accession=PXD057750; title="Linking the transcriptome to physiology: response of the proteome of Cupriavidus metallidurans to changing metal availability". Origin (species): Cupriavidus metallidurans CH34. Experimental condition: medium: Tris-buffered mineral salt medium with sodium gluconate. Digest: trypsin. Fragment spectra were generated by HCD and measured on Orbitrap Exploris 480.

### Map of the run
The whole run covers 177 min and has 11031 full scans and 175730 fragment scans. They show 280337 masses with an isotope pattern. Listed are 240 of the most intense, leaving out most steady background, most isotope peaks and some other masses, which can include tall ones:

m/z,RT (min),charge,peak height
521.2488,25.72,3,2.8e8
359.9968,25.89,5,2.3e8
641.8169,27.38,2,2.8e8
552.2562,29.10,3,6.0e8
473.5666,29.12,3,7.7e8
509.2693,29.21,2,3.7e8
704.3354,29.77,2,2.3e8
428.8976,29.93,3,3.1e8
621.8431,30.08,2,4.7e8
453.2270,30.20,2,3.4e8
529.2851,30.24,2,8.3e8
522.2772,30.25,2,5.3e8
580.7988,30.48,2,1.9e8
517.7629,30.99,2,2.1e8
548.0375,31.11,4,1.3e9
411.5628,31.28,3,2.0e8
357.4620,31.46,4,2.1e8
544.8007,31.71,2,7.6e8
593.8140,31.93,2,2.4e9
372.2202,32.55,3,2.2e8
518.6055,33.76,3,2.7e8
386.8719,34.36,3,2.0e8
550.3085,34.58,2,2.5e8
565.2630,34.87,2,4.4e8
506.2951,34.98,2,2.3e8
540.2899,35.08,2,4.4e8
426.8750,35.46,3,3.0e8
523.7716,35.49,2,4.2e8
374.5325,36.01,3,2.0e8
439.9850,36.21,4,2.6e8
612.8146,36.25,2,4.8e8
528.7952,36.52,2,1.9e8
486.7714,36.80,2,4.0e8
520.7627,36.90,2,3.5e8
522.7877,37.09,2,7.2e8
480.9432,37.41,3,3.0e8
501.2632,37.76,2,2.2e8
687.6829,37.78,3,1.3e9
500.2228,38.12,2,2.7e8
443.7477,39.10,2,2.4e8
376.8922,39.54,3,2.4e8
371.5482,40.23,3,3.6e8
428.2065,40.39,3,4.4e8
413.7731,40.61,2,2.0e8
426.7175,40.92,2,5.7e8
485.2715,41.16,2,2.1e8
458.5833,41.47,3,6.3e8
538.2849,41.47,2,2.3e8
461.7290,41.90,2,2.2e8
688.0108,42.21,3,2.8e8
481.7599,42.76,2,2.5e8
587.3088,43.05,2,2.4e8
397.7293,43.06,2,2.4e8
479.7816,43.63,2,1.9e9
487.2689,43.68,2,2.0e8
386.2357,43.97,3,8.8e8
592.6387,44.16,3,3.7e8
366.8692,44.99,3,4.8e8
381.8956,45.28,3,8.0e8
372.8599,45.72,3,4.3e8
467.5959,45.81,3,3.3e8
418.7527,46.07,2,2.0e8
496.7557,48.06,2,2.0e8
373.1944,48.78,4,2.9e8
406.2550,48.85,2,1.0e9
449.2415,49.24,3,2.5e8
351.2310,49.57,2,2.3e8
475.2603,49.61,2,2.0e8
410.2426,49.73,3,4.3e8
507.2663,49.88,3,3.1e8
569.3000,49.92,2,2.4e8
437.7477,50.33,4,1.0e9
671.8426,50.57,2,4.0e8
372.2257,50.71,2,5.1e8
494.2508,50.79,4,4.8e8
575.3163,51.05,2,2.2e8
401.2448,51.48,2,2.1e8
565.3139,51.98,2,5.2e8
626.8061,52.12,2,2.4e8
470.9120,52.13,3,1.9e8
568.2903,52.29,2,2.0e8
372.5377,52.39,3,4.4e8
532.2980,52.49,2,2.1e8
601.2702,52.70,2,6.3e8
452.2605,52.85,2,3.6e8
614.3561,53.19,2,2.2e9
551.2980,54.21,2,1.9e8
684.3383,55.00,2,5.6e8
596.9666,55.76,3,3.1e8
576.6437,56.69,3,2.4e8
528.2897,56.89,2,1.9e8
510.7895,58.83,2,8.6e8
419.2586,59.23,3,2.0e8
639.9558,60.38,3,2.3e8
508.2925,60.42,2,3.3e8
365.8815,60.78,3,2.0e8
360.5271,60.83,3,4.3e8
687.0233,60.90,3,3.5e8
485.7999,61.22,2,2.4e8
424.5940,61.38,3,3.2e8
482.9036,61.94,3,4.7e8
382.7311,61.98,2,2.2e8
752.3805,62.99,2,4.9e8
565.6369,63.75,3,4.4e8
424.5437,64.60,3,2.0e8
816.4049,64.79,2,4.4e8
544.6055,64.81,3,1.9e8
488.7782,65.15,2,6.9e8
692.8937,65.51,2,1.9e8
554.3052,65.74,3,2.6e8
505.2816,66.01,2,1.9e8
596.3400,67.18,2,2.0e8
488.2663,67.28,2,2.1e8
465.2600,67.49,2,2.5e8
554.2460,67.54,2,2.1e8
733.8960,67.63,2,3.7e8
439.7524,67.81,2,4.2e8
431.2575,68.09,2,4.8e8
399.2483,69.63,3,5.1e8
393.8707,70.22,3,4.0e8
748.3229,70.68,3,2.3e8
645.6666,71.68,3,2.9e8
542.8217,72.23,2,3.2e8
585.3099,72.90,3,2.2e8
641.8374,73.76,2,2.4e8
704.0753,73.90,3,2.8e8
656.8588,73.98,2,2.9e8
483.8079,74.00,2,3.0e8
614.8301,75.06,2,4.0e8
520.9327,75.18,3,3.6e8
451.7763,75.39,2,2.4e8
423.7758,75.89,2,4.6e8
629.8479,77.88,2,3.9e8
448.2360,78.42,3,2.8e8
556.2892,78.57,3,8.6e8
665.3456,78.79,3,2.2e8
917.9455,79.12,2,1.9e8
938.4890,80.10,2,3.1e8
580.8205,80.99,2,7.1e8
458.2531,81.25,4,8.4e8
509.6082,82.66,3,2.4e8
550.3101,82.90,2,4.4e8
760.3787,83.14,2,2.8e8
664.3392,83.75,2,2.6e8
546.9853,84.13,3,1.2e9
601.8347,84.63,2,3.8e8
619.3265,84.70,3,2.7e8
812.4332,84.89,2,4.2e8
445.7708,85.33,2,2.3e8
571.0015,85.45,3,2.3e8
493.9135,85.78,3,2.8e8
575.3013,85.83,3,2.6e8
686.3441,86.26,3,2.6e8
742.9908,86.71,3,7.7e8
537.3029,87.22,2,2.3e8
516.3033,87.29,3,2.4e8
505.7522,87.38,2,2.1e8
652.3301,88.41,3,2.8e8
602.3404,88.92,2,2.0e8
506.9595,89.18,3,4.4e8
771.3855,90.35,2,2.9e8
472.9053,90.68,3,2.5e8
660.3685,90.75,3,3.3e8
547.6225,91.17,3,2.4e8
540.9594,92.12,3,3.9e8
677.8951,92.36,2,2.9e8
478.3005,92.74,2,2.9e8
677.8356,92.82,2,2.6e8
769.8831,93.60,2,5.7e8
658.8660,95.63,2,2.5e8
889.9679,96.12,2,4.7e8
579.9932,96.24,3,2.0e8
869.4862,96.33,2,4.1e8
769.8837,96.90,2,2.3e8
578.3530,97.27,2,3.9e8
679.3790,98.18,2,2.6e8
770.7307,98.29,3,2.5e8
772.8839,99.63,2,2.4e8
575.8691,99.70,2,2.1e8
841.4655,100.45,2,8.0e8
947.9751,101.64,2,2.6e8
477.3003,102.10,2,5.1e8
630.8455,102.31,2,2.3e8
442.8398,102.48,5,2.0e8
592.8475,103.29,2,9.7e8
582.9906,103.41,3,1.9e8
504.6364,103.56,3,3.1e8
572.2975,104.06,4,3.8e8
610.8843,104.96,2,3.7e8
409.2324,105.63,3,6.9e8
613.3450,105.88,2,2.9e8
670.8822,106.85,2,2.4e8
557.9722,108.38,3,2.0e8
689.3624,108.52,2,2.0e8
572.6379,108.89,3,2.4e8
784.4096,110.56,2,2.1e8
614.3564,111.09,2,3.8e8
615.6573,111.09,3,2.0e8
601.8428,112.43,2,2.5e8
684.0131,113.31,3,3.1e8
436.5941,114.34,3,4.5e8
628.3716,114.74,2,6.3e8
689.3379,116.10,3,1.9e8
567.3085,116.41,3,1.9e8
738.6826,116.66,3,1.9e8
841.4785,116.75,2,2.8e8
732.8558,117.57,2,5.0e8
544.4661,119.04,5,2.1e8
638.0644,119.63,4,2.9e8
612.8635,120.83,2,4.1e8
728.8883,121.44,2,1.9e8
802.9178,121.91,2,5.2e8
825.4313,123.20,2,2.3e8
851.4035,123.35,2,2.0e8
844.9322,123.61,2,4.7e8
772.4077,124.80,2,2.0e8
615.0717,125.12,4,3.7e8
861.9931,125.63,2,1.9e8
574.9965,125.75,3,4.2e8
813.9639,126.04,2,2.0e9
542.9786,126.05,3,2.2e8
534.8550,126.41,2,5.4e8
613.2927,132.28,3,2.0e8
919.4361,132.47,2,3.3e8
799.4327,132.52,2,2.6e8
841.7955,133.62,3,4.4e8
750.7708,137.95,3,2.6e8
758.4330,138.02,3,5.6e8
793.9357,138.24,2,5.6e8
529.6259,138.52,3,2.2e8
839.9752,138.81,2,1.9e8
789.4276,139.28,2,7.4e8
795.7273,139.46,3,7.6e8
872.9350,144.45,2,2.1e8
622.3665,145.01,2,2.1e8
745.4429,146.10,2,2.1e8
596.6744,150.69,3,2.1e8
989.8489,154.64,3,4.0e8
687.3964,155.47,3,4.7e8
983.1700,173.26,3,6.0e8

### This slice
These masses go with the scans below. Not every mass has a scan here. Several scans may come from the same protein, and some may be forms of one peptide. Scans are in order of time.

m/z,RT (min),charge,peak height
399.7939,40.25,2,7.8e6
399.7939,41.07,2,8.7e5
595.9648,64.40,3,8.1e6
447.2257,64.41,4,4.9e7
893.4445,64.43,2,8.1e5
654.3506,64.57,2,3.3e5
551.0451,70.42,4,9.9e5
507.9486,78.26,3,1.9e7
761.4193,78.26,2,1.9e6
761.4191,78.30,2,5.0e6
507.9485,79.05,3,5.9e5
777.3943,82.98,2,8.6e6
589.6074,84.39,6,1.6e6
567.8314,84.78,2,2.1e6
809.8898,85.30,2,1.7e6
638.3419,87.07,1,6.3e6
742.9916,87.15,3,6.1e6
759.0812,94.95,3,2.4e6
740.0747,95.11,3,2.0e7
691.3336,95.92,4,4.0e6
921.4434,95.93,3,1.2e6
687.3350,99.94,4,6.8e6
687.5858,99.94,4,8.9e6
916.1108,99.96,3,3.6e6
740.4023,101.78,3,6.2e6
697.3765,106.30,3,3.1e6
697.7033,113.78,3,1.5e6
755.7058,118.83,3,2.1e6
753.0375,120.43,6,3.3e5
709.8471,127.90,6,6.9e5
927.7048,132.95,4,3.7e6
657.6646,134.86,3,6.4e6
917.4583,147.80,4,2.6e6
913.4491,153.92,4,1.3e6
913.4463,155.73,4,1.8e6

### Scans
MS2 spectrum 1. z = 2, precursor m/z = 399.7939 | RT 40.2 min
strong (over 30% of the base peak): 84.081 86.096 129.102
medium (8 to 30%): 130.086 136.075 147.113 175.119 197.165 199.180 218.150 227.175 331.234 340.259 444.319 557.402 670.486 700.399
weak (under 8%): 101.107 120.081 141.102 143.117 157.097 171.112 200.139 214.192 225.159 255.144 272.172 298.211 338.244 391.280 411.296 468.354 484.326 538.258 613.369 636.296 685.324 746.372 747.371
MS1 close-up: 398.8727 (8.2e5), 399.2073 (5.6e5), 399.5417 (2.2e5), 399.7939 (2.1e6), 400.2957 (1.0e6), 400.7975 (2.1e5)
Candidate: KIIILAK (99%)
Protein: Adenosylhomocysteinase (ahcY, Q1LS20)
Annotated peaks: {"84.081": "immonium K-NH3", "86.096": "immonium L/I", "101.107": "a(1)", "129.102": "y(1)-H2O", "130.086": "y(1)-NH3", "147.113": "y(1)", "200.139": "y(2)-H2O", "214.192": "a(2)", "218.150": "y(2)", "225.159": "b(2)-NH3", "298.211": "internal-ILA", "331.234": "y(3)", "338.244": "b(3)-NH3", "340.259": "internal-III", "391.280": "precursor-NH3++", "411.296": "internal-IILA", "444.319": "y(4)", "468.354": "b(4)", "557.402": "y(5)", "670.486": "y(6)"}

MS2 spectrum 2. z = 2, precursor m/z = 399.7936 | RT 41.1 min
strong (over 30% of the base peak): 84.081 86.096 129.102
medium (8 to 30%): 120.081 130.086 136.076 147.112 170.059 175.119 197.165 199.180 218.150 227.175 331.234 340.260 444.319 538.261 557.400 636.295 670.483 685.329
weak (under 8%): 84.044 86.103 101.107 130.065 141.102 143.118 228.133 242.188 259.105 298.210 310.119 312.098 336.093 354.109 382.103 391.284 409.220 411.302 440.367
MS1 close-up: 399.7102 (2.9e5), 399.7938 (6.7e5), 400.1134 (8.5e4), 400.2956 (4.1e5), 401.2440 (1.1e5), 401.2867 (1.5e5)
Same precursor as scan 1. Shared peaks include scan 1's y(1), y(2), y(3), y(4), y(5) and y(6).
Candidate: KIIILAK (99%)
Protein: Adenosylhomocysteinase (ahcY, Q1LS20)
Annotated peaks: {"84.081": "immonium K-NH3", "86.096": "immonium L/I", "101.107": "a(1)", "129.102": "y(1)-H2O", "130.086": "y(1)-NH3", "147.112": "y(1)", "218.150": "y(2)", "242.188": "b(2)", "298.210": "internal-ILA", "331.234": "y(3)", "340.260": "internal-III", "391.284": "precursor-NH3++", "444.319": "y(4)", "557.400": "y(5)", "670.483": "y(6)"}

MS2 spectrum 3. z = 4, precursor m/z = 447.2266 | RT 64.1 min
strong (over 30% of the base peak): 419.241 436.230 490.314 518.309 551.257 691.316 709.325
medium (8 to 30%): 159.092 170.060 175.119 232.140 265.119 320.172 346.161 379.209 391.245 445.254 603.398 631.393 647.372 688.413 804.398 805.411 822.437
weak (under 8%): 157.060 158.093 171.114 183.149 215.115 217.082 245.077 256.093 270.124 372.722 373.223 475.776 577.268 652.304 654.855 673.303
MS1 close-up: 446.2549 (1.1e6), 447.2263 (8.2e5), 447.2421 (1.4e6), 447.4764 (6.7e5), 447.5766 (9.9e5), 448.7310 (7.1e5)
Candidate: YEWDEIKPQVDHVK (60%)
Protein: Adenosylhomocysteinase (ahcY, Q1LS20), if the peptide is right
Annotated peaks: {"159.092": "immonium W", "265.119": "a(2)", "475.776": "y(8)++", "805.411": "y(7)-NH3", "822.437": "y(7)"}
Likely interfering peptide: RYVVLGTDGFGR/3 at m/z 447.24, with y(1) 175.119, y(2) 232.140, b(2) 320.172, y(3) 379.209, b(3) 419.241, y(4) 436.230, b(4) 518.309, y(5) 551.257, b(5) 631.393, y(6) 652.304, b(6) 688.413, y(7) 709.325

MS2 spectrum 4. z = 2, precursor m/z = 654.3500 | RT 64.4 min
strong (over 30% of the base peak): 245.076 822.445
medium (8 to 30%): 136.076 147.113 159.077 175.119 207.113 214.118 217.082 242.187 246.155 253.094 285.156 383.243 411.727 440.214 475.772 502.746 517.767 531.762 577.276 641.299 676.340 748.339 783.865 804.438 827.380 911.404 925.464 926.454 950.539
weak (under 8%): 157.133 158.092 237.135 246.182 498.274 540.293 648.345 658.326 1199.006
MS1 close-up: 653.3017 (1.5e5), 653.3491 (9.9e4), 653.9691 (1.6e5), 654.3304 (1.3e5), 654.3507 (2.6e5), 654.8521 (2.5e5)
Candidate: DEIKPQVDHVK (99%)
Protein: Adenosylhomocysteinase (ahcY, Q1LS20)
Annotated peaks: {"147.113": "y(1)", "217.082": "a(2)", "237.135": "internal-HV", "242.187": "internal-IK", "245.076": "b(2)", "246.182": "y(2)", "253.094": "internal-DH", "383.243": "y(3)", "411.727": "y(7)++", "440.214": "internal-PQVD", "475.772": "y(8)++", "498.274": "y(4)", "531.762": "b(9)++", "577.276": "internal-PQVDH", "676.340": "internal-PQVDHV", "804.438": "y(7)-H2O", "822.445": "y(7)", "925.464": "b(8)", "950.539": "y(8)"}

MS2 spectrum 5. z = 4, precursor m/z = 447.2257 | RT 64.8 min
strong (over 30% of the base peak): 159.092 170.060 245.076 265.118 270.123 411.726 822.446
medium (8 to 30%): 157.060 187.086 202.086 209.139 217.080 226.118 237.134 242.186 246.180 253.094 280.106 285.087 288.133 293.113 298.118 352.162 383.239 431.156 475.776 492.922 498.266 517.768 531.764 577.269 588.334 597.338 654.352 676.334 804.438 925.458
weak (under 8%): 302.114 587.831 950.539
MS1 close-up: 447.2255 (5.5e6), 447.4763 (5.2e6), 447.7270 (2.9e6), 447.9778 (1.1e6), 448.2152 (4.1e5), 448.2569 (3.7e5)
Compared with scan 4, the neutral mass is about 478.19 Da heavier. The peaks in common include scan 4's y(2), y(3), y(4), y(7), y(7)++, y(8) and y(8)++.
Candidate: YEWDEIKPQVDHVK (99%)
Protein: Adenosylhomocysteinase (ahcY, Q1LS20)
Annotated peaks: {"159.092": "immonium W", "209.139": "internal-HV-CO", "217.080": "internal-DE-CO", "226.118": "internal-PQ", "237.134": "internal-HV", "242.186": "internal-IK", "245.076": "internal-DE", "246.180": "y(2)", "253.094": "internal-DH", "265.118": "a(2)", "293.113": "b(2)", "302.114": "internal-WD", "352.162": "internal-VDH", "383.239": "y(3)", "411.726": "y(7)++", "431.156": "internal-EWD", "475.776": "y(8)++", "498.266": "y(4)", "577.269": "internal-PQVDH", "587.831": "y(10)-H2O++", "588.334": "y(10)-H2O++ iso1", "597.338": "y(5)", "654.352": "y(11)++", "804.438": "y(7)-H2O", "822.446": "y(7)", "950.539": "y(8)"}

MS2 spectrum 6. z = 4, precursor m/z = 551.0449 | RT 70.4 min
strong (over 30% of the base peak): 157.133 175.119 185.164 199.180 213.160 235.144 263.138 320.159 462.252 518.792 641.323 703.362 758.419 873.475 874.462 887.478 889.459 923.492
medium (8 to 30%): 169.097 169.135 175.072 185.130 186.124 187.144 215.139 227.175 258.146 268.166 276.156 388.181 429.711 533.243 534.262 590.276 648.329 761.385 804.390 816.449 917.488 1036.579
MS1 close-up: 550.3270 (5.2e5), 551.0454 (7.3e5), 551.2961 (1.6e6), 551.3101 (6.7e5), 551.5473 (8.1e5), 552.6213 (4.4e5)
Candidate: DSGKYPVGVYVLPK(cam)HLDEK (40%)
Protein: Adenosylhomocysteinase (ahcY, Q1LS20), if the peptide is right
Annotated peaks: {"175.072": "a(2)", "258.146": "y(2)-H2O", "276.156": "y(2)", "320.159": "internal-GVY", "388.181": "b(4)", "462.252": "y(7)++", "518.792": "y(8)++", "533.243": "b(5)-H2O", "641.323": "y(5)", "804.390": "b(8)", "923.492": "y(7)", "1036.579": "y(8)"}

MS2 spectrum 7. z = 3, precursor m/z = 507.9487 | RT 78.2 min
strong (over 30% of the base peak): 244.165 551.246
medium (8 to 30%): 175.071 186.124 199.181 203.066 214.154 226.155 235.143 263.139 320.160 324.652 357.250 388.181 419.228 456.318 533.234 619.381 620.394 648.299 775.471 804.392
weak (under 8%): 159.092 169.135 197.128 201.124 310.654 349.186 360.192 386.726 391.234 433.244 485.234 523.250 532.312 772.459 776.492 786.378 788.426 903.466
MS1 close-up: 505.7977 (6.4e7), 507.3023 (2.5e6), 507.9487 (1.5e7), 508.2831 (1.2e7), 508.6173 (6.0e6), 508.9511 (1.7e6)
Candidate: DSGKYPVGVYVLPK (99%)
Protein: Adenosylhomocysteinase (ahcY, Q1LS20)
Annotated peaks: {"169.135": "internal-PV-CO", "175.071": "a(2)", "186.124": "internal-GK", "197.128": "internal-PV", "203.066": "b(2)", "226.155": "y(2)-H2O", "235.143": "internal-VY-CO", "244.165": "y(2)", "263.139": "internal-VY", "320.160": "internal-GVY", "324.652": "b(6)++", "349.186": "internal-GKY", "357.250": "y(3)", "360.192": "internal-YPV", "388.181": "b(4)", "419.228": "internal-VGVY", "456.318": "y(4)", "523.250": "a(5)", "533.234": "b(5)-H2O", "551.246": "b(5)", "619.381": "y(5)", "648.299": "b(6)", "775.471": "y(7)", "786.378": "b(8)-H2O", "804.392": "b(8)"}

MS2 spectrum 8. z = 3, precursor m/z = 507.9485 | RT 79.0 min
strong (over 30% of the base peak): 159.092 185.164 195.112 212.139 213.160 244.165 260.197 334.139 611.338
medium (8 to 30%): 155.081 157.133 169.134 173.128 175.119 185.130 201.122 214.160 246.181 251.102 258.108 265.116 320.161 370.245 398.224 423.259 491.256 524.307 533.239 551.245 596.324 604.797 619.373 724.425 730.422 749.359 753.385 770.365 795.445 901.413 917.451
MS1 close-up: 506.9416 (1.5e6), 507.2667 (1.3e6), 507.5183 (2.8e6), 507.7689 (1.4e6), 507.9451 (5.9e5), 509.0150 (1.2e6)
Same precursor as scan 7. The peaks in common include scan 7's b(5), y(2) and y(5).
Candidate: DSGKYPVGVYVLPK (60%)
Protein: Adenosylhomocysteinase (ahcY, Q1LS20), if the peptide is right
Annotated peaks: {"244.165": "y(2)", "533.239": "b(5)-H2O", "551.245": "b(5)", "619.373": "y(5)"}

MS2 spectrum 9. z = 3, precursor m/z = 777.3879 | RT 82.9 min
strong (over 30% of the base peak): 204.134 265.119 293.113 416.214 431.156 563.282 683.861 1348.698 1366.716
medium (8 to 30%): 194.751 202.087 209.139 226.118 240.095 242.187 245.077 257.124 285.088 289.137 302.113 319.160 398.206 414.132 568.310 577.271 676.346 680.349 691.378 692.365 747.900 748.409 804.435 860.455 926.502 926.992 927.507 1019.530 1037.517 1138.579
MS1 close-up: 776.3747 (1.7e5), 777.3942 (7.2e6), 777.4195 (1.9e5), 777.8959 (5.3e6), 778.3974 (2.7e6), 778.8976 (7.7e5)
Relative to scan 5, the neutral mass is about 544.27 Da heavier. Shared peaks include that scan's b(2). Shifted by that mass, divided by the ion's charge: scan 5's y(3) to 927.507 (y(8) here), y(7) to 1366.716 (y(12) here), y(7)++ to 683.861 (y(12)++ here), y(8)++ to 747.900 (y(13)++ here).
Candidate: YEWDEIKPQVDHVKFPDGK (99%)
Protein: Adenosylhomocysteinase (ahcY, Q1LS20)
Annotated peaks: {"204.134": "y(2)", "226.118": "internal-PQ", "242.187": "internal-IK", "245.077": "internal-DE", "265.119": "a(2)", "293.113": "b(2)", "302.113": "internal-WD", "319.160": "y(3)", "398.206": "y(4)-H2O", "416.214": "y(4)", "431.156": "internal-EWD", "563.282": "y(5)", "577.271": "internal-PQVDH", "676.346": "internal-PQVDHV", "683.861": "y(12)++", "691.378": "y(6)", "747.900": "y(13)++", "804.435": "y(14)++", "860.455": "y(15)-NH3++", "927.507": "y(8)", "1019.530": "y(17)++", "1348.698": "y(12)-H2O", "1366.716": "y(12)"}

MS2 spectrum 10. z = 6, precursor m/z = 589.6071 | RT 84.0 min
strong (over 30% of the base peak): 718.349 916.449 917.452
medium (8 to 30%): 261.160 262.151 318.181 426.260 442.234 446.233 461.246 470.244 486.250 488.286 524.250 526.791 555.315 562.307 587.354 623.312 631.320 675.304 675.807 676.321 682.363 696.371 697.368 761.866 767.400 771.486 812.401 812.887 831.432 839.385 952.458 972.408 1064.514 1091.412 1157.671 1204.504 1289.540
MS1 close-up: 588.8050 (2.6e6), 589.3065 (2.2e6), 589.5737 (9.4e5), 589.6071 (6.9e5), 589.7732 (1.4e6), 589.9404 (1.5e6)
Candidate: VVTMDYAAEHGDIFVTC(cam)TGNYHVITHDHMAK (60%)
Protein: Adenosylhomocysteinase (ahcY, Q1LS20), if the peptide is right
Annotated peaks: {"486.250": "y(4)", "676.321": "y(11)++", "761.866": "y(13)++", "812.401": "y(14)++", "839.385": "y(7)", "952.458": "y(8)", "1289.540": "b(12)"}

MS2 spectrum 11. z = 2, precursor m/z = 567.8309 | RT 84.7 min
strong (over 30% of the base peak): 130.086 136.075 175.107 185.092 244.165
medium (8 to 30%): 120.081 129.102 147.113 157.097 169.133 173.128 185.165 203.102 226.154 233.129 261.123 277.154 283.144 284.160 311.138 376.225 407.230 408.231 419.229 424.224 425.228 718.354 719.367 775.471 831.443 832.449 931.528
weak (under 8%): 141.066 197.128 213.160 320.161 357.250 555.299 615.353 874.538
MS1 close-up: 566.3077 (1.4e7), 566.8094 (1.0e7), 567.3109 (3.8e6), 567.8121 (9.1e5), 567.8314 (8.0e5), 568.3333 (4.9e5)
Compared with scan 7, this peptide measures about 387.18 Da lighter. Shared peaks include scan 7's y(2), y(3) and y(7). Shifted by that mass: scan 7's b(6) to 261.123 (b(2) here).
Candidate: YPVGVYVLPK (99%)
Protein: Adenosylhomocysteinase (ahcY, Q1LS20)
Annotated peaks: {"129.102": "y(1)-H2O", "130.086": "y(1)-NH3", "136.075": "immonium Y", "147.113": "y(1)", "226.154": "y(2)-H2O", "233.129": "a(2)", "244.165": "y(2)", "261.123": "b(2)", "320.161": "internal-GVY", "357.250": "y(3)", "376.225": "internal-YVL", "419.229": "internal-VGVY", "615.353": "internal-PVGVYV", "775.471": "y(7)", "874.538": "y(8)"}

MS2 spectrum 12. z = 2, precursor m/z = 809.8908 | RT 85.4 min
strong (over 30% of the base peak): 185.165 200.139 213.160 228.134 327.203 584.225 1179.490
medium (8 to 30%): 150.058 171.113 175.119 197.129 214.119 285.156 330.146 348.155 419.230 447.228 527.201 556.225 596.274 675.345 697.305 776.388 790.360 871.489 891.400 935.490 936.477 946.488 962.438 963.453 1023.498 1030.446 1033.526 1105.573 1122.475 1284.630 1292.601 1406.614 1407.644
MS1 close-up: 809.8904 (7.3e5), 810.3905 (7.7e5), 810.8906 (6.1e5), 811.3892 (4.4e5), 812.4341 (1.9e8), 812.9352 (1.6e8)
Candidate: LVNLGC(cam)ATGHPSYVM (99%)
Protein: Adenosylhomocysteinase (ahcY, Q1LS20)
Annotated peaks: {"150.058": "y(1)", "171.113": "internal-LG", "185.165": "a(2)", "200.139": "internal-NL-CO", "213.160": "b(2)", "214.119": "internal-VN", "228.134": "internal-NL", "285.156": "internal-NLG", "327.203": "b(3)", "330.146": "internal-PSY-H2O", "348.155": "internal-PSY", "596.274": "y(5)", "790.360": "y(7)", "891.400": "y(8)", "962.438": "y(9)", "1023.498": "b(10)", "1122.475": "y(10)", "1179.490": "y(11)", "1406.614": "y(13)"}

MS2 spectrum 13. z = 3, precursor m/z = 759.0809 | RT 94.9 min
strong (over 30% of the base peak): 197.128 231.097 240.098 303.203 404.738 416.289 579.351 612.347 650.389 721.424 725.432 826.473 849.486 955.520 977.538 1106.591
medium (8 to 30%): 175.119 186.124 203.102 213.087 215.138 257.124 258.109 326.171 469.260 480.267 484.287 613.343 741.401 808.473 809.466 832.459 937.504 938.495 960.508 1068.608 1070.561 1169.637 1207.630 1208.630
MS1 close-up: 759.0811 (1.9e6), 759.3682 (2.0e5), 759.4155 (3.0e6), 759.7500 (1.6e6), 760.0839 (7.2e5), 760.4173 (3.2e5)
Candidate: K(cam)LNAQLTELTEQQAAYIGVK (80%); alternatively (cam)-KLNAQLTELTEQQAAYIGVK (10%)
The fragments leave the site open.
Protein: Adenosylhomocysteinase (ahcY, Q1LS20)
Annotated peaks for the first candidate: {"197.128": "internal-LT-H2O", "203.102": "internal-TE-CO", "213.087": "internal-TE-H2O", "215.138": "internal-LT", "231.097": "internal-TE", "240.098": "internal-EQ-H2O", "257.124": "internal-QQ", "258.109": "internal-EQ", "303.203": "y(3)", "404.738": "b(7)-H2O++", "416.289": "y(4)", "469.260": "b(8)-H2O++", "484.287": "b(4)", "579.351": "y(5)", "612.347": "b(5)", "650.389": "y(6)", "721.424": "y(7)", "725.432": "b(6)", "808.473": "b(7)-H2O", "826.473": "b(7)", "832.459": "y(15)++", "849.486": "y(8)", "937.504": "b(8)-H2O", "938.495": "b(8)-NH3", "955.520": "b(8)", "960.508": "y(9)-NH3", "977.538": "y(9)", "1068.608": "b(9)", "1106.591": "y(10)", "1169.637": "b(10)", "1207.630": "y(11)", "1208.630": "y(11) iso1"}

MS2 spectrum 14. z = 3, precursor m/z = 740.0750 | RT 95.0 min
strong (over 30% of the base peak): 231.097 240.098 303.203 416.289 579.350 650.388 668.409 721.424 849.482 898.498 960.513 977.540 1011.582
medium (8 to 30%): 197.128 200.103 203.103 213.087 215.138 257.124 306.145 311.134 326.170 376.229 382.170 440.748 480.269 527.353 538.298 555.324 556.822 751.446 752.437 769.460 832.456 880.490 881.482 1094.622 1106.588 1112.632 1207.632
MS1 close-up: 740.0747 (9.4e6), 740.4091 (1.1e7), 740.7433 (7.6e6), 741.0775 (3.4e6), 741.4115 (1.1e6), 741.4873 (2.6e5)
Candidate: KLNAQLTELTEQQAAYIGVK (99%)
Protein: Adenosylhomocysteinase (ahcY, Q1LS20)
Annotated peaks: {"197.128": "internal-LT-H2O", "200.103": "internal-AQ", "203.103": "internal-TE-CO", "213.087": "internal-TE-H2O", "215.138": "internal-LT", "231.097": "internal-TE", "257.124": "internal-QQ", "303.203": "y(3)", "306.145": "internal-AAY", "376.229": "b(7)-H2O++", "416.289": "y(4)", "440.748": "b(8)-H2O++", "538.298": "b(5)-NH3", "555.324": "b(5)", "556.822": "b(10)++", "579.350": "y(5)", "650.388": "y(6)", "668.409": "b(6)", "721.424": "y(7)", "751.446": "b(7)-H2O", "752.437": "b(7)-NH3", "769.460": "b(7)", "832.456": "y(15)++", "849.482": "y(8)", "880.490": "b(8)-H2O", "898.498": "b(8)", "960.513": "y(9)-NH3", "977.540": "y(9)", "1011.582": "b(9)", "1094.622": "b(10)-H2O", "1106.588": "y(10)", "1112.632": "b(10)", "1207.632": "y(11)"}

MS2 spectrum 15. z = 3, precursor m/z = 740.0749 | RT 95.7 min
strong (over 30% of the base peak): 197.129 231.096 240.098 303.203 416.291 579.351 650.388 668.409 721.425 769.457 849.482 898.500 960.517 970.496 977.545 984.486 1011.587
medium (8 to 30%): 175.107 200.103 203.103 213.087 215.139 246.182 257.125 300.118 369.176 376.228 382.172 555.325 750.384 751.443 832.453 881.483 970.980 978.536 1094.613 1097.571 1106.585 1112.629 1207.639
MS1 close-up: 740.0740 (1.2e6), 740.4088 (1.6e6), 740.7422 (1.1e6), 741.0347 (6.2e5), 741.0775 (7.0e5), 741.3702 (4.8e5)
The same precursor as scan 14. Shared peaks include scan 14's y(5), y(6), y(7), y(8), y(9), y(10), y(11) and y(15)++.
Candidate: KLNAQLTELTEQQAAYIGVK (99%)
Protein: Adenosylhomocysteinase (ahcY, Q1LS20)
Annotated peaks: {"197.129": "internal-LT-H2O", "200.103": "internal-AQ", "203.103": "internal-TE-CO", "213.087": "internal-TE-H2O", "215.139": "internal-LT", "231.096": "internal-TE", "246.182": "y(2)", "257.125": "internal-QQ", "303.203": "y(3)", "376.228": "b(7)-H2O++", "416.291": "y(4)", "555.325": "b(5)", "579.351": "y(5)", "650.388": "y(6)", "668.409": "b(6)", "721.425": "y(7)", "751.443": "b(7)-H2O", "769.457": "b(7)", "832.453": "y(15)++", "849.482": "y(8)", "881.483": "b(8)-NH3", "898.500": "b(8)", "960.517": "y(9)-NH3", "977.545": "y(9)", "1011.587": "b(9)", "1094.613": "b(10)-H2O", "1106.585": "y(10)", "1112.629": "b(10)", "1207.639": "y(11)"}

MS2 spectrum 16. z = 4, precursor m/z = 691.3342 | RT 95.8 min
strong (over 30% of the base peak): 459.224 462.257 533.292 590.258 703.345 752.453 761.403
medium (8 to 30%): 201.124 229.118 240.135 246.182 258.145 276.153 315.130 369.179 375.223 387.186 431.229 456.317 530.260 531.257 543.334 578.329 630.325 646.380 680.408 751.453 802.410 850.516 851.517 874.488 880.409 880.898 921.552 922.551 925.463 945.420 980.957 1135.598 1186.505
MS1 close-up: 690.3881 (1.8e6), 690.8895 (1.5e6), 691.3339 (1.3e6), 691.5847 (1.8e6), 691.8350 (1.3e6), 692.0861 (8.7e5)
Candidate: M(ox)KDQAIVC(cam)NIGHFDNEIDIASVEK (90%)
Protein: Adenosylhomocysteinase (ahcY, Q1LS20)
Annotated peaks: {"201.124": "internal-ID-CO", "229.118": "internal-ID", "258.145": "y(2)-H2O", "276.153": "y(2)", "315.130": "internal-DQA", "375.223": "y(3)", "387.186": "internal-DIAS", "462.257": "y(4)", "533.292": "y(5)", "590.258": "b(5)", "646.380": "y(6)", "703.345": "b(6)", "761.403": "y(7)", "802.410": "b(7)", "874.488": "y(8)", "945.420": "b(8)-NH3", "980.957": "y(17)++"}

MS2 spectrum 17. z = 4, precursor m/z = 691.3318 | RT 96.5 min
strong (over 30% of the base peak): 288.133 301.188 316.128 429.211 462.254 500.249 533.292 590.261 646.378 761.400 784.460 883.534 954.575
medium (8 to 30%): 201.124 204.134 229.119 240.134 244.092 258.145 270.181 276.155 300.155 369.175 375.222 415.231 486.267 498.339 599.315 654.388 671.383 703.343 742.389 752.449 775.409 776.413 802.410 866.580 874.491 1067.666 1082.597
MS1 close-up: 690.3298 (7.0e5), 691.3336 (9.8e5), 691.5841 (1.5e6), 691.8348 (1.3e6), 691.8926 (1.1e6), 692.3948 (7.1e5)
The same precursor as scan 16. Shared peaks include scan 16's b(7), y(2), y(3), y(4), y(5), y(6), y(7) and y(8).
Candidate: M(ox)KDQAIVC(cam)NIGHFDNEIDIASVEK (90%)
Protein: Adenosylhomocysteinase (ahcY, Q1LS20)
Annotated peaks: {"258.145": "y(2)-H2O", "276.155": "y(2)", "300.155": "internal-DIA", "375.222": "y(3)", "462.254": "y(4)", "533.292": "y(5)", "590.261": "b(5)", "646.378": "y(6)", "703.343": "b(6)", "761.400": "y(7)", "802.410": "b(7)", "874.491": "y(8)"}

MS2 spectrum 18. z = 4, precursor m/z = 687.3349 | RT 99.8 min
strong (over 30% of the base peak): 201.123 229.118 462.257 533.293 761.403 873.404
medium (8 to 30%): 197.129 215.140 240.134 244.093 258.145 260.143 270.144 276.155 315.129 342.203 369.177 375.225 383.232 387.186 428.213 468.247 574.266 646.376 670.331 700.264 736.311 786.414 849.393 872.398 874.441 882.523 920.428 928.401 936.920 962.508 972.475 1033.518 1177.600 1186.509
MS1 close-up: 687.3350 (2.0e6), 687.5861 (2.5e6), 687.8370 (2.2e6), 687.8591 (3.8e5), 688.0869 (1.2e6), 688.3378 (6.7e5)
Against scan 17, this peptide measures about 15.99 Da lighter. Shared peaks include that scan's y(2), y(3), y(4), y(5), y(6) and y(7). Shifted by that mass: that scan's b(5) to 574.266, b(7) to 786.414.
Candidate: MKDQAIVC(cam)NIGHFDNEIDIASVEK (90%)
Protein: Adenosylhomocysteinase (ahcY, Q1LS20)
Annotated peaks: {"201.123": "internal-ID-CO", "229.118": "internal-ID", "244.093": "internal-DQ", "258.145": "y(2)-H2O", "260.143": "b(2)", "276.155": "y(2)", "315.129": "internal-DQA", "342.203": "internal-IDI", "375.225": "y(3)", "387.186": "internal-DIAS", "428.213": "internal-DQAI", "462.257": "y(4)", "533.293": "y(5)", "574.266": "b(5)", "646.376": "y(6)", "761.403": "y(7)", "786.414": "b(7)", "872.398": "b(15)++", "928.401": "b(16)-NH3++", "936.920": "b(16)++"}

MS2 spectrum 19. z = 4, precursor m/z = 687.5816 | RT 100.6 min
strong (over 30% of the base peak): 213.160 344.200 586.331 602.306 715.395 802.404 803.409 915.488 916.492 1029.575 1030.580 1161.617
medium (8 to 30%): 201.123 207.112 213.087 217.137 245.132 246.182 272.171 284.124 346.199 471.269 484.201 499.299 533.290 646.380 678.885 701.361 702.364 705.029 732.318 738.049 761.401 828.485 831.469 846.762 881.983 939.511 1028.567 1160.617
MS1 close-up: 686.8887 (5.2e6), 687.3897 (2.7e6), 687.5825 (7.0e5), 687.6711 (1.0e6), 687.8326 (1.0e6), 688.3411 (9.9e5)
Candidate: MKDQAIVC(cam)NIGHFDN(deam)EIDIASVEK (30%); alternatively MKDQAIVC(cam)N(deam)IGHFDNEIDIASVEK (20%); alternatively MKDQ(deam)AIVC(cam)NIGHFDNEIDIASVEK (5%)
Protein: Adenosylhomocysteinase (ahcY, Q1LS20), if the peptide is right
Annotated peaks for the first candidate: {"533.290": "y(5)", "646.380": "y(6)", "761.401": "y(7)"}

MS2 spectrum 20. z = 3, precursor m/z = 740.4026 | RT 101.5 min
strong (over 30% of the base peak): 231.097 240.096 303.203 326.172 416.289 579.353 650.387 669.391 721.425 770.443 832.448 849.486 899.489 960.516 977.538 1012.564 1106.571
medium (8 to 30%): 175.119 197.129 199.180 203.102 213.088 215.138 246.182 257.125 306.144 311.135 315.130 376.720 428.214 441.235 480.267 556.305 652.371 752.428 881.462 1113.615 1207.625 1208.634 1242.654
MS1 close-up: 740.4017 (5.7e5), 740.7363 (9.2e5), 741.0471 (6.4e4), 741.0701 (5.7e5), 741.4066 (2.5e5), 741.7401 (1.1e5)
Relative to scan 14, this peptide measures about 0.98 Da heavier. Recurring here: scan 14's y(5), y(6), y(7), y(8), y(9), y(10), y(11) and y(15)++. Shifted by that mass: that scan's b(5) to 556.305, b(6) to 669.391, b(7) to 770.443, b(8) to 899.489, b(9) to 1012.564.
Candidate: KLN(deam)AQLTELTEQQAAYIGVK (85%); alternatively KLNAQ(deam)LTELTEQQAAYIGVK (10%)
The fragments leave the site open.
Protein: Adenosylhomocysteinase (ahcY, Q1LS20)
Annotated peaks for the first candidate: {"197.129": "internal-LT-H2O", "203.102": "internal-TE-CO", "213.088": "internal-TE-H2O", "215.138": "internal-LT", "231.097": "internal-TE", "246.182": "y(2)", "257.125": "internal-QQ", "303.203": "y(3)", "306.144": "internal-AAY", "315.130": "internal-N(deam)AQ", "376.720": "b(7)-H2O++", "416.289": "y(4)", "428.214": "internal-LN(deam)AQ", "441.235": "b(8)-H2O++", "556.305": "b(5)", "579.353": "y(5)", "650.387": "y(6)", "652.371": "b(6)-NH3", "669.391": "b(6)", "721.425": "y(7)", "752.428": "b(7)-H2O", "770.443": "b(7)", "832.448": "y(15)++", "849.486": "y(8)", "881.462": "b(8)-H2O", "899.489": "b(8)", "960.516": "y(9)-NH3", "977.538": "y(9)", "1012.564": "b(9)", "1106.571": "y(10)", "1113.615": "b(10)", "1207.625": "y(11)", "1208.634": "y(11) iso1", "1242.654": "b(11)"}

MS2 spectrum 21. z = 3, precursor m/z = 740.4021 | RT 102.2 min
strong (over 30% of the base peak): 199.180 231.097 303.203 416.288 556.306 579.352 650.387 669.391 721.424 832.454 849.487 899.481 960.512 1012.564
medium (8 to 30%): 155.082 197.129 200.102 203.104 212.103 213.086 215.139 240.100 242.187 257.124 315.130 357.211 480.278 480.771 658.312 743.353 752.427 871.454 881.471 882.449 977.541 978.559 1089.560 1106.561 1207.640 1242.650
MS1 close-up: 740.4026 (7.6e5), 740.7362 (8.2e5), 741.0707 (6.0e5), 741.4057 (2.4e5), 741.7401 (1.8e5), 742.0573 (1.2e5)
The same precursor as scan 20. Shared peaks include that scan's y(4), y(5), y(6), y(7), y(8), y(9), y(11) and y(15)++.
Candidate: KLN(deam)AQLTELTEQQAAYIGVK (95%)
Protein: Adenosylhomocysteinase (ahcY, Q1LS20)
Annotated peaks: {"197.129": "internal-LT-H2O", "200.102": "internal-AQ", "203.104": "internal-TE-CO", "213.086": "internal-TE-H2O", "215.139": "internal-LT", "231.097": "internal-TE", "242.187": "b(2)", "257.124": "internal-QQ", "303.203": "y(3)", "315.130": "internal-N(deam)AQ", "357.211": "b(3)", "416.288": "y(4)", "556.306": "b(5)", "579.352": "y(5)", "650.387": "y(6)", "669.391": "b(6)", "721.424": "y(7)", "752.427": "b(7)-H2O", "832.454": "y(15)++", "849.487": "y(8)", "881.471": "b(8)-H2O", "882.449": "b(8)-NH3", "899.481": "b(8)", "960.512": "y(9)-NH3", "977.541": "y(9)", "1012.564": "b(9)", "1089.560": "y(10)-NH3", "1207.640": "y(11)", "1242.650": "b(11)"}

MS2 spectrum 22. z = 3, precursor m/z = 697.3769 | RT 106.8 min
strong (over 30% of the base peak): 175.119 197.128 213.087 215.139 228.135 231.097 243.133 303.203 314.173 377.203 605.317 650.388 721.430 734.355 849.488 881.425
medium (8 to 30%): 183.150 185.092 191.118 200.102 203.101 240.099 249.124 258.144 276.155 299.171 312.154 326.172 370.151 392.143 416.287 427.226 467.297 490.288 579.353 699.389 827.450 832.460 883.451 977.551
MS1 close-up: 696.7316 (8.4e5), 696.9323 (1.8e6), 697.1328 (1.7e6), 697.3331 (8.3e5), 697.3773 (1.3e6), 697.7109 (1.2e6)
Compared with scan 15, this peptide measures about 128.09 Da lighter. Shared peaks include scan 15's y(3), y(4), y(5), y(6), y(7), y(8), y(9) and y(15)++. Shifted by that mass: scan 15's b(5) to 427.226 (b(4) here).
Candidate: LNAQLTELTEQQAAYIGVK (99%)
Protein: Adenosylhomocysteinase (ahcY, Q1LS20)
Annotated peaks: {"228.135": "b(2)", "299.171": "b(3)", "303.203": "y(3)", "416.287": "y(4)", "427.226": "b(4)", "579.353": "y(5)", "650.388": "y(6)", "721.430": "y(7)", "832.460": "y(15)++", "849.488": "y(8)", "977.551": "y(9)"}

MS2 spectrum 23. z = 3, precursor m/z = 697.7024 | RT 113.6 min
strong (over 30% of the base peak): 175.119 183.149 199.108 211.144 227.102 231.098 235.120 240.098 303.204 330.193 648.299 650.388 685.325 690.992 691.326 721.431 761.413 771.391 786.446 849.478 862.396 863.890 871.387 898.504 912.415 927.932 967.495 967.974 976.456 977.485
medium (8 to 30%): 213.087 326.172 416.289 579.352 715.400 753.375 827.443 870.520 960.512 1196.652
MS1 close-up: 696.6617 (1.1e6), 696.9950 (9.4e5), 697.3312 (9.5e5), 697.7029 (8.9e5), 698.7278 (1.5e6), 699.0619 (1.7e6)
Relative to scan 22, this peptide measures about 0.98 Da heavier. The peaks in common include scan 22's y(3), y(4), y(5), y(6), y(7) and y(8).
Candidate: LN(deam)AQLTELTEQQAAYIGVK (80%); alternatively LNAQ(deam)LTELTEQQAAYIGVK (5%)
The fragments leave the site open.
Protein: Adenosylhomocysteinase (ahcY, Q1LS20)
Annotated peaks for the first candidate: {"303.204": "y(3)", "416.289": "y(4)", "579.352": "y(5)", "650.388": "y(6)", "721.431": "y(7)", "753.375": "b(7)-H2O", "771.391": "b(7)", "849.478": "y(8)", "960.512": "y(9)-NH3"}

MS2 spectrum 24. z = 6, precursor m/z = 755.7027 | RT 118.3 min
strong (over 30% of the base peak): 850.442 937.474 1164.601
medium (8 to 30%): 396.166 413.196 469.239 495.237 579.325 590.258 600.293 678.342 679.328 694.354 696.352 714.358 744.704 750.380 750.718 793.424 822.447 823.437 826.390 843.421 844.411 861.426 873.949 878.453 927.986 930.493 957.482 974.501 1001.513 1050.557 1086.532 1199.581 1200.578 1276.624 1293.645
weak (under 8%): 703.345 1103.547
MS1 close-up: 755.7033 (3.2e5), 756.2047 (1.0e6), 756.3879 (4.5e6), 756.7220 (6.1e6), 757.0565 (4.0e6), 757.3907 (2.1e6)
Candidate: M(ox)KDQAIVC(cam)NIGHFDNEIDIASVEKYEWDEIKPQVDHVK (60%)
Protein: Adenosylhomocysteinase (ahcY, Q1LS20), if the peptide is right
Annotated peaks: {"579.325": "y(5)-H2O", "590.258": "b(5)", "703.345": "b(6)", "822.447": "y(7)", "843.421": "y(21)+++", "957.482": "y(15)++"}

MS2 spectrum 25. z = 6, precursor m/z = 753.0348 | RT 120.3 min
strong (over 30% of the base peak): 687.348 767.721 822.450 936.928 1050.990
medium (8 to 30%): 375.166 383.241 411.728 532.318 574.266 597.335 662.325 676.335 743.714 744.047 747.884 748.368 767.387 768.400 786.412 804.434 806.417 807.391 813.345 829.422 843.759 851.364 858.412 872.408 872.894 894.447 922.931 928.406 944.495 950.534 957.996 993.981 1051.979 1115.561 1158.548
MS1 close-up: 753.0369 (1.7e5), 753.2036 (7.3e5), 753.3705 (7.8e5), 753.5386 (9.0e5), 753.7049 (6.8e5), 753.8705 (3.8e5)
Compared with scan 18, this peptide measures about 1766.85 Da heavier. Recurring here: scan 18's b(5), b(7), b(15)++ and b(16)++.
Candidate: MKDQAIVC(cam)NIGHFDNEIDIASVEKYEWDEIKPQVDHVK (90%)
Protein: Adenosylhomocysteinase (ahcY, Q1LS20)
Annotated peaks: {"375.166": "b(3)", "383.241": "y(3)", "411.728": "y(7)++", "532.318": "y(9)++", "574.266": "b(5)", "597.335": "y(5)", "687.348": "b(6)", "743.714": "y(18)+++", "744.047": "y(18)+++ iso1", "767.387": "y(19)+++", "768.400": "b(7)-H2O", "786.412": "b(7)", "804.434": "y(7)-H2O", "822.450": "y(7)", "872.408": "b(15)++", "928.406": "b(16)-NH3++", "936.928": "b(16)++", "950.534": "y(8)", "1050.990": "b(18)++"}

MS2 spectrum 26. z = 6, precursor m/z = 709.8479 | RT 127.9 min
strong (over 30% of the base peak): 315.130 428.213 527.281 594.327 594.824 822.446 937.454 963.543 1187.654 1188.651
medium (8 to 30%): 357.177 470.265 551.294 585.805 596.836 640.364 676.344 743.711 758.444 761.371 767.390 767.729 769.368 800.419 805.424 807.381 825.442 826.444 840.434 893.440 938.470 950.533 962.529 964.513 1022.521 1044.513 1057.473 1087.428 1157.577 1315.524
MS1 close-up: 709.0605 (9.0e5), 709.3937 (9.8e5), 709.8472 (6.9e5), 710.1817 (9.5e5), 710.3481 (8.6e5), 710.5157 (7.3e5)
Against scan 25, this peptide measures about 259.12 Da lighter. The peaks in common include that scan's y(7), y(8), y(18)+++ and y(19)+++. Shifted by that mass: that scan's b(7) to 527.281 (b(5) here).
Candidate: DQAIVC(cam)NIGHFDNEIDIASVEKYEWDEIKPQVDHVK (90%)
Protein: Adenosylhomocysteinase (ahcY, Q1LS20)
Annotated peaks: {"315.130": "b(3)", "357.177": "internal-NEI", "428.213": "b(4)", "527.281": "b(5)", "596.836": "y(10)++", "676.344": "internal-PQVDHV", "743.711": "y(18)+++", "767.390": "y(19)+++", "767.729": "y(19)+++ iso1", "805.424": "y(7)-NH3", "822.446": "y(7)", "893.440": "y(14)++", "950.533": "y(8)"}
Likely interfering peptide: IEGAVGIGQIPQGFGIQAELK/3 at m/z 709.06, with b(7) 640.364, y(7) 758.444, b(9) 825.442, y(9) 962.529

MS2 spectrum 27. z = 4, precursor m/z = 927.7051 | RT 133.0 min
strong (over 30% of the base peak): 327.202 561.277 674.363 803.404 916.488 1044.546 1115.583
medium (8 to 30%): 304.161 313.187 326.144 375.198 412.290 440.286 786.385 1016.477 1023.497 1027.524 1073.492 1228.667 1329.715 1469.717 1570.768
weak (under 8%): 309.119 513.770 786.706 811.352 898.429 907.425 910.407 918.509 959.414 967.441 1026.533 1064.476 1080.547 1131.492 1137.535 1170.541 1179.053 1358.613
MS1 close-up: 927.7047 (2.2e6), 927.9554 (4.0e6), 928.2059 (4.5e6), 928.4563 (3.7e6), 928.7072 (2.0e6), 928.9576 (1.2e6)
Candidate: unidentified

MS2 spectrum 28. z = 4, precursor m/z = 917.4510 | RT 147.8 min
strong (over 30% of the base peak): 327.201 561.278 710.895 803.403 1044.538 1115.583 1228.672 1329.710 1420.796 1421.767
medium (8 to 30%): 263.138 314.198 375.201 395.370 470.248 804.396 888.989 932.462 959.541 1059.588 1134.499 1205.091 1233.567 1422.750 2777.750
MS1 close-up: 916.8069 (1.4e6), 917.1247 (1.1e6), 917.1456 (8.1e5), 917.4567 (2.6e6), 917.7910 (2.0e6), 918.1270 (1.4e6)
Candidate: LVNLGC(cam)ATGHPSYVM(ox)SSSFANQTIAQIELWAER (90%)
Protein: Adenosylhomocysteinase (ahcY, Q1LS20)
Annotated peaks: {"263.138": "internal-YV", "327.201": "b(3)", "375.201": "y(3)", "561.278": "y(4)", "803.403": "y(6)", "1044.538": "y(8)", "1115.583": "y(9)", "1228.672": "y(10)", "1329.710": "y(11)"}

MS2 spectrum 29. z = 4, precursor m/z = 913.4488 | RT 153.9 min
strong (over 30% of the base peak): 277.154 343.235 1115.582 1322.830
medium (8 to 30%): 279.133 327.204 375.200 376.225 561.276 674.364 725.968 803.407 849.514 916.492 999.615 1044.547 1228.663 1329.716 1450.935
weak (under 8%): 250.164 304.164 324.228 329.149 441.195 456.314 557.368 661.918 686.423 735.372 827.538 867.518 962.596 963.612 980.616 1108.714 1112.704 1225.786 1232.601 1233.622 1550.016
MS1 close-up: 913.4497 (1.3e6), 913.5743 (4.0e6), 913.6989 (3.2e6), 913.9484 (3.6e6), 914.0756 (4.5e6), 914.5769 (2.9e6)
Compared with scan 28, the neutral mass is about 16.01 Da lighter. Recurring here: that scan's b(3), y(3), y(4), y(6), y(8), y(9), y(10) and y(11).
Candidate: LVNLGC(cam)ATGHPSYVMSSSFANQTIAQIELWAER (90%)
Protein: Adenosylhomocysteinase (ahcY, Q1LS20)
Annotated peaks: {"304.164": "y(2)", "327.204": "b(3)", "375.200": "y(3)", "561.276": "y(4)", "674.364": "y(5)", "735.372": "b(14)++", "803.407": "y(6)", "916.492": "y(7)", "1044.547": "y(8)", "1115.582": "y(9)", "1228.663": "y(10)", "1329.716": "y(11)"}

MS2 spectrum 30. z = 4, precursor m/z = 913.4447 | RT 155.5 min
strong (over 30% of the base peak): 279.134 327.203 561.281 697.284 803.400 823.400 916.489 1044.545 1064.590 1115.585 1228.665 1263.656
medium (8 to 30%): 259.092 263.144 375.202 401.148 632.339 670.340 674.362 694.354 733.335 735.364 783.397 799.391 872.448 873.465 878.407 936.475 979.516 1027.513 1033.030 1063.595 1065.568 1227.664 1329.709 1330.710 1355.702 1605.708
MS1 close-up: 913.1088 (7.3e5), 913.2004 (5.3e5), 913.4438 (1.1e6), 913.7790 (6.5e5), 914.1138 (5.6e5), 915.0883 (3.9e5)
The same precursor as scan 29, but 2 min later. The peaks in common include that scan's y(4), y(5), y(6), y(7), y(8), y(9), y(10) and y(11).
Candidate: LVNLGC(cam)ATGHPSYVMSSSFANQTIAQIELWAER (90%)
Protein: Adenosylhomocysteinase (ahcY, Q1LS20)
Annotated peaks: {"327.203": "b(3)", "375.202": "y(3)", "561.281": "y(4)", "674.362": "y(5)", "735.364": "b(14)++", "803.400": "y(6)", "916.489": "y(7)", "1027.513": "y(8)-NH3", "1044.545": "y(8)", "1115.585": "y(9)", "1228.665": "y(10)", "1329.709": "y(11)", "1330.710": "y(11) iso1"}

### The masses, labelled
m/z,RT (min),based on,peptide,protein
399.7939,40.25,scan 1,KIIILAK,ahcY
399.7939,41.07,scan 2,KIIILAK,ahcY
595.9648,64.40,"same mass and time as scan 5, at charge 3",YEWDEIKPQVDHVK,ahcY
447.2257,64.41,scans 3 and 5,YEWDEIKPQVDHVK,ahcY
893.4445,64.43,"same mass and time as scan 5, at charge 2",YEWDEIKPQVDHVK,ahcY
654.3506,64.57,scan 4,DEIKPQVDHVK,ahcY
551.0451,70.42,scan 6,DSGKYPVGVYVLPK(cam)HLDEK (only a guess),"ahcY, if the peptide is right"
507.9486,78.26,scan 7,DSGKYPVGVYVLPK,ahcY
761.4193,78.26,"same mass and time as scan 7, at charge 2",DSGKYPVGVYVLPK,ahcY
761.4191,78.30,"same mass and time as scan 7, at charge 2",DSGKYPVGVYVLPK,ahcY
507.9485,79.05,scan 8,DSGKYPVGVYVLPK (uncertain),"ahcY, if the peptide is right"
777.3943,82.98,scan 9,YEWDEIKPQVDHVKFPDGK,ahcY
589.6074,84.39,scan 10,VVTMDYAAEHGDIFVTC(cam)TGNYHVITHDHMAK (uncertain),"ahcY, if the peptide is right"
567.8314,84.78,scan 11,YPVGVYVLPK,ahcY
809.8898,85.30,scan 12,LVNLGC(cam)ATGHPSYVM,ahcY
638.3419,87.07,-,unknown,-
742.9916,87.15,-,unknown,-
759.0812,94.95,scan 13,K(cam)LNAQLTELTEQQAAYIGVK (site uncertain),ahcY
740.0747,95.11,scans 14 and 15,KLNAQLTELTEQQAAYIGVK,ahcY
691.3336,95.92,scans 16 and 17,M(ox)KDQAIVC(cam)NIGHFDNEIDIASVEK,ahcY
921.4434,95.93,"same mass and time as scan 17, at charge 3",M(ox)KDQAIVC(cam)NIGHFDNEIDIASVEK,ahcY
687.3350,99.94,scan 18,MKDQAIVC(cam)NIGHFDNEIDIASVEK,ahcY
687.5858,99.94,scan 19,MKDQAIVC(cam)NIGHFDN(deam)EIDIASVEK (only a guess),"ahcY, if the peptide is right"
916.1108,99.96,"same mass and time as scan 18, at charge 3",MKDQAIVC(cam)NIGHFDNEIDIASVEK,ahcY
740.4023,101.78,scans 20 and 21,KLN(deam)AQLTELTEQQAAYIGVK,ahcY
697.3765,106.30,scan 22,LNAQLTELTEQQAAYIGVK,ahcY
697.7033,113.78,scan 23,LN(deam)AQLTELTEQQAAYIGVK (site uncertain),ahcY
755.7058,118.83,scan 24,M(ox)KDQAIVC(cam)NIGHFDNEIDIASVEKYEWDEIKPQVDHVK (uncertain),"ahcY, if the peptide is right"
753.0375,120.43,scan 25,MKDQAIVC(cam)NIGHFDNEIDIASVEKYEWDEIKPQVDHVK,ahcY
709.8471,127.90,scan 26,DQAIVC(cam)NIGHFDNEIDIASVEKYEWDEIKPQVDHVK,ahcY
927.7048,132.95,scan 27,unknown,-
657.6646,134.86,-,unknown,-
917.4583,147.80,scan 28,LVNLGC(cam)ATGHPSYVM(ox)SSSFANQTIAQIELWAER,ahcY
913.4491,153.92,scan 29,LVNLGC(cam)ATGHPSYVMSSSFANQTIAQIELWAER,ahcY
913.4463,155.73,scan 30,LVNLGC(cam)ATGHPSYVMSSSFANQTIAQIELWAER,ahcY

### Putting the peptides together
- Scans 1, 2, 4, 5, 7, 9, 11, 12, 13, 14, 15, 16, 17, 18, 20, 21, 22, 23, 25, 26, 28, 29 and 30: 13 peptides of Adenosylhomocysteinase (ahcY, Q1LS20). These scans cover residues 330-379, 382-428 and 441-460 of its 472 residues. Scans 3, 6, 8, 10, 19 and 24 may belong here too.